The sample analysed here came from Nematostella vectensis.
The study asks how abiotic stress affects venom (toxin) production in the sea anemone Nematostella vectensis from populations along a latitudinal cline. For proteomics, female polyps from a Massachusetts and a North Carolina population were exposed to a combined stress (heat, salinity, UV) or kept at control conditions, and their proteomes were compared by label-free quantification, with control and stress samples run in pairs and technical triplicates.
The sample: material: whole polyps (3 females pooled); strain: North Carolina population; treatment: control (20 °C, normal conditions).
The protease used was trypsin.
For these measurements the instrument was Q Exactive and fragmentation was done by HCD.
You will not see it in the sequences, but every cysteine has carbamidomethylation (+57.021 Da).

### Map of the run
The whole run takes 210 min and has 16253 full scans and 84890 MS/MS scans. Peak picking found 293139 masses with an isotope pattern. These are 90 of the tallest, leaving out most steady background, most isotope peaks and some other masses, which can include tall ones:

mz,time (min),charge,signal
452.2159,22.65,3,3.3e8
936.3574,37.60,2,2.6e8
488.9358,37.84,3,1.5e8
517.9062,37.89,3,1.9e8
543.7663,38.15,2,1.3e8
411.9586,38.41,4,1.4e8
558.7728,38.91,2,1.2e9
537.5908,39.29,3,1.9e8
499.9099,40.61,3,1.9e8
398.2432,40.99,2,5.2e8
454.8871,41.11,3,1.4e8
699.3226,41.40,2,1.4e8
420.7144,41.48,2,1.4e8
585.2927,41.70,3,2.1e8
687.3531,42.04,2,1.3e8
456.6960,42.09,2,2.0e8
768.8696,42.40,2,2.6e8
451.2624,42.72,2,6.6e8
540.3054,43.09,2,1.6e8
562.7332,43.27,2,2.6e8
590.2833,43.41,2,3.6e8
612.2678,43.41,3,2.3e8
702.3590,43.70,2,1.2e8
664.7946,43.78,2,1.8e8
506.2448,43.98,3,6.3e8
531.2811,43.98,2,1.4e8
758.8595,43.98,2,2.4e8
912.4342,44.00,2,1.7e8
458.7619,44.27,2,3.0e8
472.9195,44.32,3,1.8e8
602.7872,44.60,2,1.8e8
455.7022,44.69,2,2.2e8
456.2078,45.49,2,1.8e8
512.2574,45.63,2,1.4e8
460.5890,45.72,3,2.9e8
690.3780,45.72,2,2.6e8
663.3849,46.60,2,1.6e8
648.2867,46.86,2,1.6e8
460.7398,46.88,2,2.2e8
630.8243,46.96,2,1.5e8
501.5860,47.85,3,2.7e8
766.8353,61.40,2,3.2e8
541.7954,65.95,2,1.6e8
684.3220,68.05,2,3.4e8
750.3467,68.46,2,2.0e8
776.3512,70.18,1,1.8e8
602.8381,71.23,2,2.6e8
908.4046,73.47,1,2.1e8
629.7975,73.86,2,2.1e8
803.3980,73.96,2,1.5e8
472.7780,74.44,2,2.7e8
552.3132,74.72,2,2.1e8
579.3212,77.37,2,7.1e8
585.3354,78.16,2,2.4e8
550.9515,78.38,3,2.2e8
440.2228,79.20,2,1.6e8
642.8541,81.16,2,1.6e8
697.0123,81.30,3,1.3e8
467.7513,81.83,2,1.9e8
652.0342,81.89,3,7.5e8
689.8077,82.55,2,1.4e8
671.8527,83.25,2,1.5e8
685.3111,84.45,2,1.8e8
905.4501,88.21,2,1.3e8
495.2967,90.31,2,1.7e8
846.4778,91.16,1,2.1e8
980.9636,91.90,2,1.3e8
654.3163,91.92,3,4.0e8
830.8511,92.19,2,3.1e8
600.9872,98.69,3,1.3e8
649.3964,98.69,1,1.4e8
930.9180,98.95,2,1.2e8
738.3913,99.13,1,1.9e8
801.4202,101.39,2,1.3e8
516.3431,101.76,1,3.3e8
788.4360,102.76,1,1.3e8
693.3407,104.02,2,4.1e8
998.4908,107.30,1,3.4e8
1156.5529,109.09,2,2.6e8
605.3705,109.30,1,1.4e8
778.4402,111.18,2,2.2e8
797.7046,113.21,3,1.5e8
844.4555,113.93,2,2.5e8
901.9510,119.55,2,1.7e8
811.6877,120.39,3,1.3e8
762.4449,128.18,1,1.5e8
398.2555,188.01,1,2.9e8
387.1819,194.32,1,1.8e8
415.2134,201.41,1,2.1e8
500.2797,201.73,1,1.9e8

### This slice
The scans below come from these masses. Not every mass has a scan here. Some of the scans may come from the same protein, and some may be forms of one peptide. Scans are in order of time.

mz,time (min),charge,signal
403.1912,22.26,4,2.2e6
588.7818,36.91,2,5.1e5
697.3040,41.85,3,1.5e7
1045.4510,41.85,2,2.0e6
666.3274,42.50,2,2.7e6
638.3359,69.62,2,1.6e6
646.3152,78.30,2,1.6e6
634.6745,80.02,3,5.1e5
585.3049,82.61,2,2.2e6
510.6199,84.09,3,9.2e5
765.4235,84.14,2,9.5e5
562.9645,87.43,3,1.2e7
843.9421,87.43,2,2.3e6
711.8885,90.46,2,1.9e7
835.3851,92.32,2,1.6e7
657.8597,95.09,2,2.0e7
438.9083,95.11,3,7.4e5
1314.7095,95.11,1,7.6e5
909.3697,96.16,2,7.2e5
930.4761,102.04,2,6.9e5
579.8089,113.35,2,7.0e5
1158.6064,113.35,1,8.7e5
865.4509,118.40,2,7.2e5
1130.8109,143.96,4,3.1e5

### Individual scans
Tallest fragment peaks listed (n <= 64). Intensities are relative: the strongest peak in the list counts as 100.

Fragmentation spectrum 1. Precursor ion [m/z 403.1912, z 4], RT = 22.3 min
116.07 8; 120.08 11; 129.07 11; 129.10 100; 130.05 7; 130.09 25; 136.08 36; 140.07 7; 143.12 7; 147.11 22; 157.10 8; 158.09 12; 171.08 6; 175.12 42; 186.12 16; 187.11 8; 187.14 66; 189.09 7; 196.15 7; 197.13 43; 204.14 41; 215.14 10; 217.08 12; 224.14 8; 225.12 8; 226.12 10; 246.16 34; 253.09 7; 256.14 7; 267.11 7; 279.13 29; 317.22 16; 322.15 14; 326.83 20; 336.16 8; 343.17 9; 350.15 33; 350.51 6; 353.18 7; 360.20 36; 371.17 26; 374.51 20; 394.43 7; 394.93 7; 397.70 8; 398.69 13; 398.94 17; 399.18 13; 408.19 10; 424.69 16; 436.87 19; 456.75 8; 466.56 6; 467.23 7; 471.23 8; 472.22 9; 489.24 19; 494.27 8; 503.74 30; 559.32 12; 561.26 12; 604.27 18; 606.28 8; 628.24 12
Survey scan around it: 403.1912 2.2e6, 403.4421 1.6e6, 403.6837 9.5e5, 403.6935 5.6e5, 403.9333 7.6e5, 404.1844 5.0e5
Interpreted peaks:
136.08,Imm-Y
158.09,y1-NH3
175.12,y1
246.16,y2
322.15,a3
336.16,b8^3
343.17,y3-NH3
350.15,b3
360.20,y3
371.17,y6^2
374.51,b9^3
398.69,p-H2O^4
398.94,p-NH3^4
399.18,p-NH3^4+i
466.56,y11^3
471.23,y4-H2O
472.22,y4-NH3
489.24,y4
494.27,internal-DKLH
503.74,b8^2
561.26,b9^2
604.27,y5
628.24,b5
Candidate: (pyro)-QTHYDKLHDENAR
Probability: 99%

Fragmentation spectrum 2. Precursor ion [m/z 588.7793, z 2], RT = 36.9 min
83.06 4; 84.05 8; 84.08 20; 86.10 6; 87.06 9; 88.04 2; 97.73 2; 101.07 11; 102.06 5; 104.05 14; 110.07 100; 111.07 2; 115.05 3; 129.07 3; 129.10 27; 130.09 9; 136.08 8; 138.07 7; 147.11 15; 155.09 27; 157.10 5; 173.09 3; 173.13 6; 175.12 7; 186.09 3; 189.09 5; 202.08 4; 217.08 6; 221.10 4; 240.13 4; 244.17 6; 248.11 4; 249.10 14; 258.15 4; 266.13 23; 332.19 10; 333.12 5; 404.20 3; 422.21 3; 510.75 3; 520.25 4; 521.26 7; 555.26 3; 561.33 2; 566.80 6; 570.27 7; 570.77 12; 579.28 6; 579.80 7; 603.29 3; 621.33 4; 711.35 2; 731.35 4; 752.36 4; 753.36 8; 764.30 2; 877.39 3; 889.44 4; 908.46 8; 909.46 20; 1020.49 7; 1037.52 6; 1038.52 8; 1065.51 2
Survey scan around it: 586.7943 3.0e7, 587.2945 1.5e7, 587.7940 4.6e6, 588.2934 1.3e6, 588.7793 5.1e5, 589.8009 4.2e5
Interpreted peaks: -
Candidate: none found

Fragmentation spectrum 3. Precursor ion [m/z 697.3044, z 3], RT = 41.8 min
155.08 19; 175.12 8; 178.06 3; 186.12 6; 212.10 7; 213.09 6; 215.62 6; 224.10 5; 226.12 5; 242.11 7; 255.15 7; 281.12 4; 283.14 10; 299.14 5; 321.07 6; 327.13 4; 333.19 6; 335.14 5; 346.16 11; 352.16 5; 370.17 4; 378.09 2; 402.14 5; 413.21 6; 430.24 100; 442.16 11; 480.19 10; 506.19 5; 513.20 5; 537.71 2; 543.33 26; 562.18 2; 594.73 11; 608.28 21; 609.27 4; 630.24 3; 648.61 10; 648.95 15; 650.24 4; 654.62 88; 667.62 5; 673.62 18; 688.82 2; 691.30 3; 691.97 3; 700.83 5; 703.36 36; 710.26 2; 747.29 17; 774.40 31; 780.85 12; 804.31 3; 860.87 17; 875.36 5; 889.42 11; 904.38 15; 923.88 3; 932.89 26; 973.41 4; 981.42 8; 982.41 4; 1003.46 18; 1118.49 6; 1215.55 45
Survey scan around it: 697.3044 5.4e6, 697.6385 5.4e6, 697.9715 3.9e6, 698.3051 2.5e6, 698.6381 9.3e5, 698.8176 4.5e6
Interpreted peaks:
155.08,internal-GP
175.12,y1
186.12,internal-GK
212.10,internal-GPG
213.09,internal-PN(deam)
215.62,y4^2
224.10,internal-PGS-H2O
226.12,b3
242.11,internal-PGS
255.15,a4
283.14,b4
299.14,internal-GPGS
321.07,internal-CC
327.13,internal-PN(deam)N
333.19,y3
346.16,internal-CGK
352.16,b5-H2O
370.17,b5
378.09,internal-CCG
402.14,internal-PGSC
413.21,y4-NH3
430.24,y4
442.16,internal-PN(deam)ND
506.19,internal-CCGK
513.20,internal-PN(deam)NDA
543.33,y5
562.18,internal-PGSCC
608.28,y11^2
650.24,b13-NH3^2
654.62,y18^3
673.62,y19^3
691.30,p-H2O^3
700.83,y13^2
703.36,y6
774.40,y7
780.85,y14^2
860.87,y15^2
875.36,b9
889.42,y8
904.38,y16^2
923.88,y17-H2O^2
932.89,y17^2
981.42,y18^2
1003.46,y9
1118.49,y10
1215.55,y11
Candidate: AGPGSCCGKPN(deam)NDACLPGTR
Probability: 95%

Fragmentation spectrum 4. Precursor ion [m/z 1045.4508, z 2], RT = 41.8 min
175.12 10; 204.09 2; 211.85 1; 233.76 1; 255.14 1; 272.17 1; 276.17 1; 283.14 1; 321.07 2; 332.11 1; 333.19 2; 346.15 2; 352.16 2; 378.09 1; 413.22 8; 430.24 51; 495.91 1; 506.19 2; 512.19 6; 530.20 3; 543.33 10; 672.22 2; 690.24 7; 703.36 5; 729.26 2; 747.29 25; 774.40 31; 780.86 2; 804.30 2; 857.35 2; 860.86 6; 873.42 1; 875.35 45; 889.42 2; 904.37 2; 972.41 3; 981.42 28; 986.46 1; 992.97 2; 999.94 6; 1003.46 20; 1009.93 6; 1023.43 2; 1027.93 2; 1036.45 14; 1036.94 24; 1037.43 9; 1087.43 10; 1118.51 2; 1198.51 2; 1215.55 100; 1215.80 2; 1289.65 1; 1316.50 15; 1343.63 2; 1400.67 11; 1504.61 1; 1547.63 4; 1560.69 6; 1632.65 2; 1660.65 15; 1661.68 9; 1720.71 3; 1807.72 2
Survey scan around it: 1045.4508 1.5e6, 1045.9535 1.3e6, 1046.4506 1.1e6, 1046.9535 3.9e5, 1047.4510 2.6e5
The same neutral mass as scan 3, in a different charge state and at about the same time. Shared peaks include that scan's y8, y9, y10, y11, y14^2, y15^2, y16^2 and y18^2.
Interpreted peaks:
175.12,y1
255.14,a4
276.17,y2
283.14,b4
321.07,internal-CC
333.19,y3
346.15,internal-CGK
352.16,b5-H2O
378.09,internal-CCG
413.22,y4-NH3
430.24,y4
506.19,internal-CCGK
512.19,b6-H2O
530.20,b6
543.33,y5
672.22,b7-H2O
690.24,b7
703.36,y6
774.40,y7
780.86,y14^2
857.35,b9-H2O
860.86,y15^2
875.35,b9
889.42,y8
904.37,y16^2
972.41,b10
981.42,y18^2
1003.46,y9
1009.93,y19^2
1036.45,p-H2O^2
1036.94,p-NH3^2
1087.43,b11
1118.51,y10
1198.51,y11-NH3
1215.55,y11
1316.50,b13
1343.63,y12
1400.67,y13
1560.69,y14
1660.65,b16
1720.71,y15
Candidate: AGPGSCCGKPN(deam)NDACLPGTR
Probability: 99%

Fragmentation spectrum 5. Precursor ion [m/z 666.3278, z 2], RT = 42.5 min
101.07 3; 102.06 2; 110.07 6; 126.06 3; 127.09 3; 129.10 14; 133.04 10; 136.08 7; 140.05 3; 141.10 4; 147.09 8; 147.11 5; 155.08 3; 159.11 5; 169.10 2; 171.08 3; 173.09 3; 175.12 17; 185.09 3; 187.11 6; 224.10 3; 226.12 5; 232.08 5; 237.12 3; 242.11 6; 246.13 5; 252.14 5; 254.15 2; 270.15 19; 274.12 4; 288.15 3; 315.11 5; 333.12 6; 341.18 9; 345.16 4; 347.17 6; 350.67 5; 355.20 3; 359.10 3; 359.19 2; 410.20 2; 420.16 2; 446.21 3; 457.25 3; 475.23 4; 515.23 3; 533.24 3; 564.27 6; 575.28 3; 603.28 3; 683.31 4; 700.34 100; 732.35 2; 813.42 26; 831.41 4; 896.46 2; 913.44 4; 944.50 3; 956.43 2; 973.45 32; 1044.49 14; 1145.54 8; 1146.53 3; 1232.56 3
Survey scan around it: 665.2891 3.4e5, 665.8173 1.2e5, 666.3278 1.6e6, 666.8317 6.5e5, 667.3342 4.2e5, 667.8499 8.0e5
Interpreted peaks:
101.07,Imm-Q
133.04,Imm-C(cam)
155.08,internal-TA-H2O
159.11,a2
169.10,b2-H2O
173.09,internal-TA
175.12,y1
187.11,b2
226.12,internal-PQ
232.08,internal-AC
246.13,internal-CL-CO
270.15,b3-H2O
274.12,internal-CL
288.15,b3
315.11,internal-TAC-H2O
333.12,internal-TAC
341.18,b4-H2O
345.16,internal-ACL
347.17,y3
350.67,y6^2
359.19,b4
420.16,internal-STAC
446.21,internal-TACL
475.23,y4
564.27,y10-H2O^2
603.28,y5
683.31,y6-NH3
700.34,y6
813.42,y7
956.43,y8-NH3
973.45,y8
1044.49,y9
1145.54,y10
Candidate: VSTACLPQQGDR
Probability: 99%

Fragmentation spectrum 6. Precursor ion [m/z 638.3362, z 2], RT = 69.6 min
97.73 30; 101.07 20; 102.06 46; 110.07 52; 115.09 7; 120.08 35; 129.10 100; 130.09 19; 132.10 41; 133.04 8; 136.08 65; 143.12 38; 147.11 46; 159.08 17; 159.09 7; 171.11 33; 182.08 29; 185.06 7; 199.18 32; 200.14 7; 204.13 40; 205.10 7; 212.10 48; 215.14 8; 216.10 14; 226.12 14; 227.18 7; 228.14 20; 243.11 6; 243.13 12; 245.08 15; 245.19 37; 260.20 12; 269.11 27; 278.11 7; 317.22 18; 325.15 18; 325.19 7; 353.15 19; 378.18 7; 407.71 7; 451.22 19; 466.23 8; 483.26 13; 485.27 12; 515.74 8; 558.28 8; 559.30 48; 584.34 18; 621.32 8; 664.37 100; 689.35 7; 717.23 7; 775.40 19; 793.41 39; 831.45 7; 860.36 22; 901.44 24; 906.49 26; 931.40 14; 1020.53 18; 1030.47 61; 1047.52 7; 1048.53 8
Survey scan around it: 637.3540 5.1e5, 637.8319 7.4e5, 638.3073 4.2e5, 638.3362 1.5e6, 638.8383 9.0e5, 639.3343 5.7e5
Interpreted peaks:
102.06,Imm-E
129.10,y1-H2O
130.09,y1-NH3
136.08,Imm-Y
147.11,y1
159.08,b2
204.13,y2
228.14,a3
317.22,y3
325.19,internal-PNL
353.15,b4-NH3
466.23,b5-NH3
483.26,b5
559.30,y10^2
664.37,y6
775.40,y7-H2O
793.41,y7
906.49,y8
Candidate: TGPNLEPSYIGK
Probability: 99%

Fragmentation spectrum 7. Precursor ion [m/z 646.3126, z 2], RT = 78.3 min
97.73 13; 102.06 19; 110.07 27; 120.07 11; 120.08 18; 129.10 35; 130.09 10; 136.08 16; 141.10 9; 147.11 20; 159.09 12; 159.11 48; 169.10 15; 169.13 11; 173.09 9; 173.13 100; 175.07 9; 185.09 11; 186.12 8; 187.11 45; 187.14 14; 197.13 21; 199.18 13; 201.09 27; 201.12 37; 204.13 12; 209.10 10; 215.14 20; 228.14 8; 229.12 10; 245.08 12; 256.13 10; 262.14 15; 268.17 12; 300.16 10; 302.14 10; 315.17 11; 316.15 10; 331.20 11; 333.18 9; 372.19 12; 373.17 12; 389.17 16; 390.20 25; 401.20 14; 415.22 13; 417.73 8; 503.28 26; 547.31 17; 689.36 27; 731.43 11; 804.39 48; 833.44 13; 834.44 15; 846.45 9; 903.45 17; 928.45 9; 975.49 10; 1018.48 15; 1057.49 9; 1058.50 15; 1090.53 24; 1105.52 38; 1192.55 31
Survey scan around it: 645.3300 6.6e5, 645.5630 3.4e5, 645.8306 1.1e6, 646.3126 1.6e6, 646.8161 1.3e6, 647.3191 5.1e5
Interpreted peaks:
129.10,y1-H2O
130.09,y1-NH3
147.11,y1
159.09,Imm-W
159.11,a2
169.10,b2-H2O
187.11,b2
256.13,b3-H2O
262.14,y2
302.14,internal-SDV
372.19,y3-H2O
373.17,y3-NH3
389.17,b4
390.20,y3
503.28,y4
689.36,y5
804.39,y6
903.45,y7
1018.48,y8
1105.52,y9
1192.55,y10
Candidate: VSSDVDWIQDK
Probability: 90%

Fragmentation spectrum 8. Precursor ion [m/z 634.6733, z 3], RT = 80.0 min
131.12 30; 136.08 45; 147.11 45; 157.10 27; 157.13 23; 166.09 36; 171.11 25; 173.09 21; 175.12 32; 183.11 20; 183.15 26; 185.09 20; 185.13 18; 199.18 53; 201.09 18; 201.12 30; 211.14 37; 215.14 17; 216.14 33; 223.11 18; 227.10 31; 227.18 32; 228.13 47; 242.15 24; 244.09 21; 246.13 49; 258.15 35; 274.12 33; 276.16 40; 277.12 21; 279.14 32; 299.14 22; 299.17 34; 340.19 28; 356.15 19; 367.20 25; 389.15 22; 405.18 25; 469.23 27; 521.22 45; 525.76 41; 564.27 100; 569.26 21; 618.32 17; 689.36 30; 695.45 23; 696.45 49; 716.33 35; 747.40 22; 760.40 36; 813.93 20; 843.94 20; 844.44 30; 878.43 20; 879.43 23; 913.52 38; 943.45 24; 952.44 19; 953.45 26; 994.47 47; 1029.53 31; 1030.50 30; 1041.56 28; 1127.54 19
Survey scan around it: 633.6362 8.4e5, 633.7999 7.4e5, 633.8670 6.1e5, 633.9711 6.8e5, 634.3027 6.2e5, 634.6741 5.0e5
Interpreted peaks:
147.11,y1
216.14,b2
258.15,y2-H2O
276.16,y2
618.32,y5
689.36,y6
747.40,b15-H2O^2
760.40,y7
813.93,b16^2
843.94,y16^2
844.44,y16^2+i
878.43,b17^2
1029.53,b10
Candidate: SKALQDLSADLAAARDEK
Probability: 90%

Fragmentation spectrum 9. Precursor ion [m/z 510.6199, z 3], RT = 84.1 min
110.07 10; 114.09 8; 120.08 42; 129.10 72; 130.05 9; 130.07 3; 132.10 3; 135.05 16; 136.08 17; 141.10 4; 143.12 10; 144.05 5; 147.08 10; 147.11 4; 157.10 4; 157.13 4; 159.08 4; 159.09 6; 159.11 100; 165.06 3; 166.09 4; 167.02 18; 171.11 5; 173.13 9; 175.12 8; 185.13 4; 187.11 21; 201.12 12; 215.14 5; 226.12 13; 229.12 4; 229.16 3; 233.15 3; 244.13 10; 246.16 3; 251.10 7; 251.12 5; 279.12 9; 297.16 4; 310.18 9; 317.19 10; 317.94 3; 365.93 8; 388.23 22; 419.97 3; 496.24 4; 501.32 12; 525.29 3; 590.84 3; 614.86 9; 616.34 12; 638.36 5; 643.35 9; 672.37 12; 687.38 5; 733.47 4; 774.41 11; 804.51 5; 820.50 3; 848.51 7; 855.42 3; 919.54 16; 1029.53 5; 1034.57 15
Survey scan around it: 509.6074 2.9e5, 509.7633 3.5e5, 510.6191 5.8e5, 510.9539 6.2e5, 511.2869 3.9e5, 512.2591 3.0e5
Compared with scan 8, this peptide measures about 372.16 Da lighter. Shared peaks include scan 8's b10. Shifted by that mass: that scan's y5 to 246.16 (y2 here), y6 to 317.19 (y3 here), y7 to 388.23 (y4 here).
Interpreted peaks:
175.12,y1
246.16,y2
317.19,y3
388.23,y4
501.32,y5
616.34,y6
643.35,b6
687.38,y7
774.41,y8
1029.53,b10
Candidate: SKALQDLSADLAAAR
Probability: 90%

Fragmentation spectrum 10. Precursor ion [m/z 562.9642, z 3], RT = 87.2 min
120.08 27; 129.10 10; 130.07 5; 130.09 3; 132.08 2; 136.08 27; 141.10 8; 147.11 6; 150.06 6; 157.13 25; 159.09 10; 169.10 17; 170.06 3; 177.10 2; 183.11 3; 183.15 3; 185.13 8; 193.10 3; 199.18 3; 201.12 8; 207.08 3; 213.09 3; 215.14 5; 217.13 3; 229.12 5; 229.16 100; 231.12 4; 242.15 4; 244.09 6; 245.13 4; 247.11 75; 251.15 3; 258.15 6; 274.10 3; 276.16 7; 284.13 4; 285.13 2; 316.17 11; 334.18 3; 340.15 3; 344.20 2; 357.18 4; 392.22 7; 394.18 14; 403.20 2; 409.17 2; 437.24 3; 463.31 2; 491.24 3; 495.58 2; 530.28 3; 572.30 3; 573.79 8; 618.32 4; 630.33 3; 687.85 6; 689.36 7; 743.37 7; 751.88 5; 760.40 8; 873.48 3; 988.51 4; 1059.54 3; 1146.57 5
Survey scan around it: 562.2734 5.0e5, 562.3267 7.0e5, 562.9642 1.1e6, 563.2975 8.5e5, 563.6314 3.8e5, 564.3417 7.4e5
Compared with scan 8, the neutral mass is about 215.13 Da lighter. The peaks in common include scan 8's y1, y2, y5, y6 and y7.
Interpreted peaks:
129.10,y1-H2O
130.07,y2-NH3^2
130.09,y1-NH3
147.11,y1
157.13,a2
185.13,b2
258.15,y2-H2O
274.10,internal-SAD
276.16,y2
357.18,internal-LQD
437.24,y8^2
530.28,y10^2
573.79,y11^2
618.32,y5
630.33,y12^2
687.85,y13^2
689.36,y6
743.37,y7-NH3
751.88,y14^2
760.40,y7
873.48,y8
988.51,y9
1059.54,y10
1146.57,y11
Candidate: ALQDLSADLAAARDEK
Probability: 99%

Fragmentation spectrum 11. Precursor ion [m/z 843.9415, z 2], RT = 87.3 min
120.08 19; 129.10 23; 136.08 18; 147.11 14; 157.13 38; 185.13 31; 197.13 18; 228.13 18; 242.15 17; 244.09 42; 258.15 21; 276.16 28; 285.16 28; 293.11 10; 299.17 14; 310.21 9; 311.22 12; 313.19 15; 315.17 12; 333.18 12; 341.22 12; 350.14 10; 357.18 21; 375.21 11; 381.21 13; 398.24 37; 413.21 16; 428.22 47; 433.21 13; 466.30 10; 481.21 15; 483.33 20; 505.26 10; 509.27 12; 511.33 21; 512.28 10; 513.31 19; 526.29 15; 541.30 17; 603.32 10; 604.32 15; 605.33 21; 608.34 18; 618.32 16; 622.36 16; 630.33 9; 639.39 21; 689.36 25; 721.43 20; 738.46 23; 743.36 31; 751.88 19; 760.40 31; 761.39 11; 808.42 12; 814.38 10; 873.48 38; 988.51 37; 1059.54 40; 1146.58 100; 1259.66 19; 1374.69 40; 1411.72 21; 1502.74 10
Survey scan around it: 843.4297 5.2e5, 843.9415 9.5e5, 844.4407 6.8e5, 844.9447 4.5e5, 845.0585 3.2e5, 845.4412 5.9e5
Same neutral mass as scan 10, in a different charge state and at about the same time. Shared peaks include scan 10's y6, y7, y8, y9, y10, y11, y12^2 and y14^2.
Interpreted peaks:
129.10,y1-H2O
147.11,y1
157.13,a2
185.13,b2
242.15,internal-LQ
244.09,internal-QD
258.15,y2-H2O
276.16,y2
313.19,b3
357.18,internal-LQD
428.22,b4
513.31,a5
541.30,b5
618.32,y5
630.33,y12^2
689.36,y6
743.36,y7-NH3
751.88,y14^2
760.40,y7
808.42,y15^2
814.38,b8
873.48,y8
988.51,y9
1059.54,y10
1146.58,y11
1259.66,y12
1374.69,y13
1411.72,b14
1502.74,y14
Candidate: ALQDLSADLAAARDEK
Probability: 99%

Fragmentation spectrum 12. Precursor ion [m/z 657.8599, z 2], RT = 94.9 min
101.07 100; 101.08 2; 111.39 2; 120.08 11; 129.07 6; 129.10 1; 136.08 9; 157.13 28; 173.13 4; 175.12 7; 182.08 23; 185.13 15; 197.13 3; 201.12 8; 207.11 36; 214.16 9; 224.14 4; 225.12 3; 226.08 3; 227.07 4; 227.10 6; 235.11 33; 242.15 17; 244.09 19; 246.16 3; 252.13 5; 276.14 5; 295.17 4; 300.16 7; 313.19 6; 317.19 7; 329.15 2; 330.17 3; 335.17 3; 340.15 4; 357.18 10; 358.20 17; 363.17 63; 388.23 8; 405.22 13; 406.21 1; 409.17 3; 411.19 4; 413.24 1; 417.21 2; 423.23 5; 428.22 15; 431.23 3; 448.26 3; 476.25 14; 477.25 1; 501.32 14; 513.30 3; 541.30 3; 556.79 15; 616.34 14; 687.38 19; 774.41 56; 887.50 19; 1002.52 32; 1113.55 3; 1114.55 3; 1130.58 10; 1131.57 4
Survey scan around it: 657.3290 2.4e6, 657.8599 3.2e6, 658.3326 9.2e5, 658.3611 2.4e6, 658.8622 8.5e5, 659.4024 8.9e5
Against scan 9, the neutral mass is about 215.13 Da lighter. Recurring here: scan 9's y1, y2, y3, y4, y5, y6, y7 and y8. Moved by the same mass: scan 9's b6 to 428.22 (b4 here).
Interpreted peaks:
101.07,Imm-Q
157.13,a2
175.12,y1
185.13,b2
246.16,y2
300.16,internal-ADL
313.19,b3
317.19,y3
357.18,internal-LQD
388.23,y4
411.19,b4-NH3
428.22,b4
501.32,y5
541.30,b5
556.79,y11-H2O^2
616.34,y6
687.38,y7
774.41,y8
887.50,y9
1002.52,y10
1113.55,y11-NH3
1114.55,y11-NH3+i
1130.58,y11
Candidate: ALQDLSADLAAAR
Probability: 99%

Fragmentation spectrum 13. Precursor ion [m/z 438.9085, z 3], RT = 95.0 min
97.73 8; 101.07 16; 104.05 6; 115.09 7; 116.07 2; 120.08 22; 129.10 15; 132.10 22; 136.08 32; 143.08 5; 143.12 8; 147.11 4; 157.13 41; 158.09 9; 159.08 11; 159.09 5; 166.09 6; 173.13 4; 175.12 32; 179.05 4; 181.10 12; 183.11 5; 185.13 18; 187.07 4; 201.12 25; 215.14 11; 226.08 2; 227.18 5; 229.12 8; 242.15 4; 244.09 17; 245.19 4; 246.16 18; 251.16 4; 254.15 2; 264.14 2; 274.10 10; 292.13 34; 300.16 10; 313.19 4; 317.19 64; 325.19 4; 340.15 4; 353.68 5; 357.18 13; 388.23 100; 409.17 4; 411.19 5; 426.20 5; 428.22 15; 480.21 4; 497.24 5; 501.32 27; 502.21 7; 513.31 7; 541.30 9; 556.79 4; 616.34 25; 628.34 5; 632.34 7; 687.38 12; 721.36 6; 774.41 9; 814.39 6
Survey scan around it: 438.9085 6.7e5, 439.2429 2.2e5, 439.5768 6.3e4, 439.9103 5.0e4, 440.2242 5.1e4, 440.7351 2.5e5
Same neutral mass as scan 12, at another charge and at about the same time. Shared peaks include that scan's y1, y2, y3, y4, y5, y6, y7 and y8.
Interpreted peaks:
101.07,Imm-Q
115.09,internal-AA-CO
143.08,internal-AA
157.13,a2
158.09,y1-NH3
159.08,internal-SA
173.13,internal-LS-CO
175.12,y1
183.11,internal-LS-H2O
185.13,b2
187.07,internal-AD
201.12,internal-LS
229.12,internal-DL
242.15,internal-LQ
244.09,internal-QD
246.16,y2
251.16,y5^2
274.10,internal-SAD
300.16,internal-ADL
313.19,b3
317.19,y3
357.18,internal-LQD
388.23,y4
411.19,b4-NH3
428.22,b4
501.32,y5
541.30,b5
556.79,y11-H2O^2
616.34,y6
628.34,b6
687.38,y7
774.41,y8
814.39,b8
Candidate: ALQDLSADLAAAR
Probability: 99%

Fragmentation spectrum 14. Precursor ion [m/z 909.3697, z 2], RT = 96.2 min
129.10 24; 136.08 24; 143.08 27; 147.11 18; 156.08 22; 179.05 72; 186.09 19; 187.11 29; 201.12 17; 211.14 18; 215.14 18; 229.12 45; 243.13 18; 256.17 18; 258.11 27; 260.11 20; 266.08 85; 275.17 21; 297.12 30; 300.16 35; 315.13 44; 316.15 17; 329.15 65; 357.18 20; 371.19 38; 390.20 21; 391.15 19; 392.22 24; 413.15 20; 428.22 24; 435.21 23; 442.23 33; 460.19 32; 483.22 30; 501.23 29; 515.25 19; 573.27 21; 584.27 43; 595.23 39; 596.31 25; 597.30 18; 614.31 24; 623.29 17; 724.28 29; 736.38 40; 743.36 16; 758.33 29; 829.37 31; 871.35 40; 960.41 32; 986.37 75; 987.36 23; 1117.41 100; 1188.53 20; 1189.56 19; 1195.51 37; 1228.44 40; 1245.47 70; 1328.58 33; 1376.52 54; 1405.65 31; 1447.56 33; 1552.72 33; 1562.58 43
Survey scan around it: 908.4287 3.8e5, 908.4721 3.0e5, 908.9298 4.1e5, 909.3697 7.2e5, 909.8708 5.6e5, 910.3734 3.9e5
Interpreted peaks:
129.10,y1-H2O
143.08,b2
147.11,y1
201.12,y2-NH3
256.17,b3
275.17,y3
300.16,internal-AID
371.19,b4
391.15,internal-MQM
435.21,y4
442.23,b5
573.27,b6
595.23,y5
724.28,y6
871.35,y7
986.37,y8
1117.41,y9
1228.44,y10-NH3
1245.47,y10
1376.52,y11
1447.56,y12
1562.58,y13
Candidate: AAIDAMQMDFECCGAK
Probability: 90%

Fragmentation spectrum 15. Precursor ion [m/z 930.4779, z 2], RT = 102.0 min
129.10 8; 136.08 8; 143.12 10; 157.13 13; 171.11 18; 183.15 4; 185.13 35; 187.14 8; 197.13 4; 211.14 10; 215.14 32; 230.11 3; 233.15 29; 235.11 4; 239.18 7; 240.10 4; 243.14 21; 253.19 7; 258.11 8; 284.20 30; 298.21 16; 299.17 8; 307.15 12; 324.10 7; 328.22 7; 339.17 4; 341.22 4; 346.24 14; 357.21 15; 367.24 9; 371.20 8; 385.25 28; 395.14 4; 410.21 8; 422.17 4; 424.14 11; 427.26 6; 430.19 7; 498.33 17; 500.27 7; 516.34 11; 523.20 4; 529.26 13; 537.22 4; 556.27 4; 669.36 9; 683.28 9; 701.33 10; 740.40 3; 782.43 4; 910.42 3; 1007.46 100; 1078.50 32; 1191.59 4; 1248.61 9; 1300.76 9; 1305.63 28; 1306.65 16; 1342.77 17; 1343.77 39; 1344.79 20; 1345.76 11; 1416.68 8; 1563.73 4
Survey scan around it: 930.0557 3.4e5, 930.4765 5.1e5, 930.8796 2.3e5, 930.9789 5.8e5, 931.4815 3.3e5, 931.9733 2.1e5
Interpreted peaks:
129.10,y1-H2O
157.13,a2
185.13,b2
298.21,b3
299.17,internal-GGLA
307.15,y2
371.20,internal-IEQ
422.17,y3
427.26,b4
669.36,b7
683.28,y5
782.43,b8
910.42,y8
1007.46,y9
1078.50,y10
1191.59,y11
1248.61,y12
1305.63,y13
1416.68,y14-NH3
Candidate: AIIEQGGLAPGGLNFDCK
Probability: 99%

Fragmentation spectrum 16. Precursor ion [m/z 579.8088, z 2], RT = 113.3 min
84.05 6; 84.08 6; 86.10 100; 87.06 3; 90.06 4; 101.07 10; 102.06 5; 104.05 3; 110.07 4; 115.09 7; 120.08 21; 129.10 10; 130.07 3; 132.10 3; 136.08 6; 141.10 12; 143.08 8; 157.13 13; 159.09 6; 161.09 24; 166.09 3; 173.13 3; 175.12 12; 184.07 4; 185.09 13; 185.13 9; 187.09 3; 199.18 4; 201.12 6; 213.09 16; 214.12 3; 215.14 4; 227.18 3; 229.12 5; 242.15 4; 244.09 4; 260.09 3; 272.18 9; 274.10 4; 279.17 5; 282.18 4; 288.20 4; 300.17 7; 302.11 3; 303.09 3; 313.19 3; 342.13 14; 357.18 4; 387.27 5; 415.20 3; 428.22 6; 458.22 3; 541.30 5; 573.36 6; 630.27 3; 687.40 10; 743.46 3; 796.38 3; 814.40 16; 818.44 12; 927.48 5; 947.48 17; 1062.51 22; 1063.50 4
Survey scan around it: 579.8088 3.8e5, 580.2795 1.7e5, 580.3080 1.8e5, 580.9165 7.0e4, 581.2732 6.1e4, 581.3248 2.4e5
Against scan 13, this peptide measures about 156.10 Da lighter. Shared peaks include scan 13's b2, b3, b4, b5 and b8. Moved by the same mass: scan 13's y2 to 90.06 (y1 here), y3 to 161.09 (y2 here).
Interpreted peaks:
84.05,Imm-Q-NH3
86.10,Imm-L/I
90.06,y1
101.07,Imm-Q
143.08,y2-H2O
157.13,a2
161.09,y2
185.13,b2
214.12,y3-H2O
274.10,internal-SAD
313.19,b3
357.18,internal-LQD
428.22,b4
541.30,b5
796.38,b8-H2O
814.40,b8
927.48,b9
Candidate: ALQDLSADLAAA
Probability: 99%

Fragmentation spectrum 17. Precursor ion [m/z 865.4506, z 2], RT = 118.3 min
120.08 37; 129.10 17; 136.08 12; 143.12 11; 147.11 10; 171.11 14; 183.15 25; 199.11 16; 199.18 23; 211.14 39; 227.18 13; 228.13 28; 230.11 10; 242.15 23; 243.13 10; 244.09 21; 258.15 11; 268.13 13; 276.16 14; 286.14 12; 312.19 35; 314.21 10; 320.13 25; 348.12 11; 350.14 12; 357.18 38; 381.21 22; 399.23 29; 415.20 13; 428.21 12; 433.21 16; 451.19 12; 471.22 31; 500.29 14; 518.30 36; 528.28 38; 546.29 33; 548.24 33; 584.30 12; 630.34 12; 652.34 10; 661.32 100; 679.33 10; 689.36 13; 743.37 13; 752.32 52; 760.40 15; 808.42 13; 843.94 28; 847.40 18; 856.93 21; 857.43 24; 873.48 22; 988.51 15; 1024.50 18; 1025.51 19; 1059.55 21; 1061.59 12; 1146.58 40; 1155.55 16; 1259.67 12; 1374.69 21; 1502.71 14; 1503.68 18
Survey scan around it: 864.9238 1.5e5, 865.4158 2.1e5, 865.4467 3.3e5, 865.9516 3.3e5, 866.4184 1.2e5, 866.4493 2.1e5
Against scan 10, this peptide measures about 43.02 Da heavier. Recurring here: scan 10's y2, y6, y7, y8, y9, y10, y11 and y12^2.
Interpreted peaks:
129.10,y1-H2O
147.11,y1
228.13,b2
258.15,y2-H2O
276.16,y2
357.18,internal-LQD
471.22,b4
584.30,b5
630.34,y12^2
679.33,y13-NH3^2
689.36,y6
743.37,y7-NH3
760.40,y7
808.42,y15^2
856.93,p-NH3^2
873.48,y8
988.51,y9
1024.50,b10-NH3
1025.51,b10-NH3+i
1059.55,y10
1146.58,y11
1259.67,y12
1374.69,y13
Candidate: (carb)-ALQDLSADLAAARDEK
Probability: 85%

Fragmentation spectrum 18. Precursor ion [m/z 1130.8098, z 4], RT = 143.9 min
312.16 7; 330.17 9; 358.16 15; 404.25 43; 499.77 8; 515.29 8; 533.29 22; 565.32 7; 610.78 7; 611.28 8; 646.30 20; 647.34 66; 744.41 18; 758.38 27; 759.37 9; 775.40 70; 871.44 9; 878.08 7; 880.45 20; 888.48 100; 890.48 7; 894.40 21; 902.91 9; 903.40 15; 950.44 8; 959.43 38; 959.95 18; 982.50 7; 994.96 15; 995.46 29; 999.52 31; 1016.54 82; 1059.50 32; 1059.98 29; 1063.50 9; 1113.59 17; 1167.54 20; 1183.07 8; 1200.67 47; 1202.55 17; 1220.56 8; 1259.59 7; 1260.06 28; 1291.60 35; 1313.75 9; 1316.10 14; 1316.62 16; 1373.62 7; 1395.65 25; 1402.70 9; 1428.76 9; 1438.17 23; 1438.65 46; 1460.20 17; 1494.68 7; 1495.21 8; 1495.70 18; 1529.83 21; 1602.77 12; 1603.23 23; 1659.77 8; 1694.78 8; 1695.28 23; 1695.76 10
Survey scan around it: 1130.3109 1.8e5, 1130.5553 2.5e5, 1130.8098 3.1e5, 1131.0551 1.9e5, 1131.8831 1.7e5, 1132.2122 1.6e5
Interpreted peaks:
312.16,internal-ITD-H2O
330.17,internal-ITD
358.16,internal-LDE
404.25,y4
499.77,y9-H2O^2
515.29,y5-H2O
533.29,y5
565.32,y10^2
610.78,b9^2
611.28,b9^2+i
646.30,b10^2
647.34,y6
758.38,y7-NH3
775.40,y7
878.08,b23^3
888.48,y8
894.40,b15-NH3^2
902.91,b15^2
903.40,b15^2+i
950.44,b16-H2O^2
959.43,b16^2
994.96,b17^2
995.46,b17^2+i
999.52,y9-NH3
1016.54,y9
1059.50,b18^2
1200.67,y11
1202.55,b21^2
1220.56,b9
1260.06,b22^2
1291.60,b10
1313.75,y12
1316.62,b23^2
1428.76,y13
1438.65,b25^2
1495.21,b26^2
1495.70,b26^2+i
1529.83,y14
1603.23,b28^2
1659.77,b29^2
1695.28,b30^2
Candidate: YWTFHDRDVAPEGETLAETNAN(deam)LDEITDLALQLQNETGVK at M+2
Probability: 60%
Other contenders: YWTFHDRDVAPEGETLAETN(deam)ANLDEITDLALQLQNETGVK at M+2, 20%; YWTFHDRDVAPEGETLAETNANLDEITDLALQLQNETGVK at M+3, 10%
Either deamidation, or the instrument picked a heavier isotope.

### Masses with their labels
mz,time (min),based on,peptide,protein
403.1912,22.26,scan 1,(pyro)-QTHYDKLHDENAR,FERM domain-containing protein (A7SXF9)
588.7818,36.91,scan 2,unknown,-
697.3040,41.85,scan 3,AGPGSCCGKPN(deam)NDACLPGTR,Tetraspanin (A7SZI2)
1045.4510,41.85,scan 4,AGPGSCCGKPN(deam)NDACLPGTR,Tetraspanin (A7SZI2)
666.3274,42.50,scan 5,VSTACLPQQGDR,Peptidase S1 domain-containing protein (A7SBN1)
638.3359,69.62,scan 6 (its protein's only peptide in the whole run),TGPNLEPSYIGK,Ubiquitin carboxyl-terminal hydrolase (A7S704) (rests on one peptide)
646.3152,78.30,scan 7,VSSDVDWIQDK,Peptidase S1 domain-containing protein (A7SBN1)
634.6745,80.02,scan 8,SKALQDLSADLAAARDEK,FERM domain-containing protein (A7SXF9)
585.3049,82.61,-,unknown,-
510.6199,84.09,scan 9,SKALQDLSADLAAAR,FERM domain-containing protein (A7SXF9)
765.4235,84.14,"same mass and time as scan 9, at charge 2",SKALQDLSADLAAAR,FERM domain-containing protein (A7SXF9)
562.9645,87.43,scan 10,ALQDLSADLAAARDEK,FERM domain-containing protein (A7SXF9)
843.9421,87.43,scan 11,ALQDLSADLAAARDEK,FERM domain-containing protein (A7SXF9)
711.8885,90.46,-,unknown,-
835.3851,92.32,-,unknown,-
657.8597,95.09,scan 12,ALQDLSADLAAAR,FERM domain-containing protein (A7SXF9)
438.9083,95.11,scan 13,ALQDLSADLAAAR,FERM domain-containing protein (A7SXF9)
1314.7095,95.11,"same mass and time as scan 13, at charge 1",ALQDLSADLAAAR,FERM domain-containing protein (A7SXF9)
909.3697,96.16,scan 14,AAIDAMQMDFECCGAK,Tetraspanin (A7SZI2)
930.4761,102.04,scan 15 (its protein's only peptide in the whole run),AIIEQGGLAPGGLNFDCK,Xylose isomerase (A7S4Q7) (rests on one peptide)
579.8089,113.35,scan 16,ALQDLSADLAAA,FERM domain-containing protein (A7SXF9)
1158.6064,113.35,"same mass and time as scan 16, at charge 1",ALQDLSADLAAA,FERM domain-containing protein (A7SXF9)
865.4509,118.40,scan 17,(carb)-ALQDLSADLAAARDEK,FERM domain-containing protein (A7SXF9)
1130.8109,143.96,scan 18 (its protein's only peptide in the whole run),YWTFHDRDVAPEGETLAETNAN(deam)LDEITDLALQLQNETGVK at M+2 (uncertain),Xylose isomerase (A7S4Q7) (rests on one peptide)

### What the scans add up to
- Scans 1, 8, 9, 10, 11, 12, 13, 16 and 17: 6 peptides of FERM domain-containing protein (NEMVEDRAFT_v1g247943, A7SXF9). These scans cover residues 523-540 and 542-554 of its 581 residues.
- Scans 3, 4 and 14: 2 peptides of Tetraspanin (NEMVEDRAFT_v1g233752, A7SZI2). These scans cover residues 131-146 and 161-180 of its 231 residues.
- Scans 5 and 7: 2 peptides of Peptidase S1 domain-containing protein (NEMVEDRAFT_v1g209768, A7SBN1). These scans cover residues 108-119 and 224-234 of its 244 residues.
- Scans 15 and 18: 2 peptides of Xylose isomerase (NEMVEDRAFT_v1g229384, A7S4Q7). These scans cover residues 60-99 and 287-304 of its 399 residues.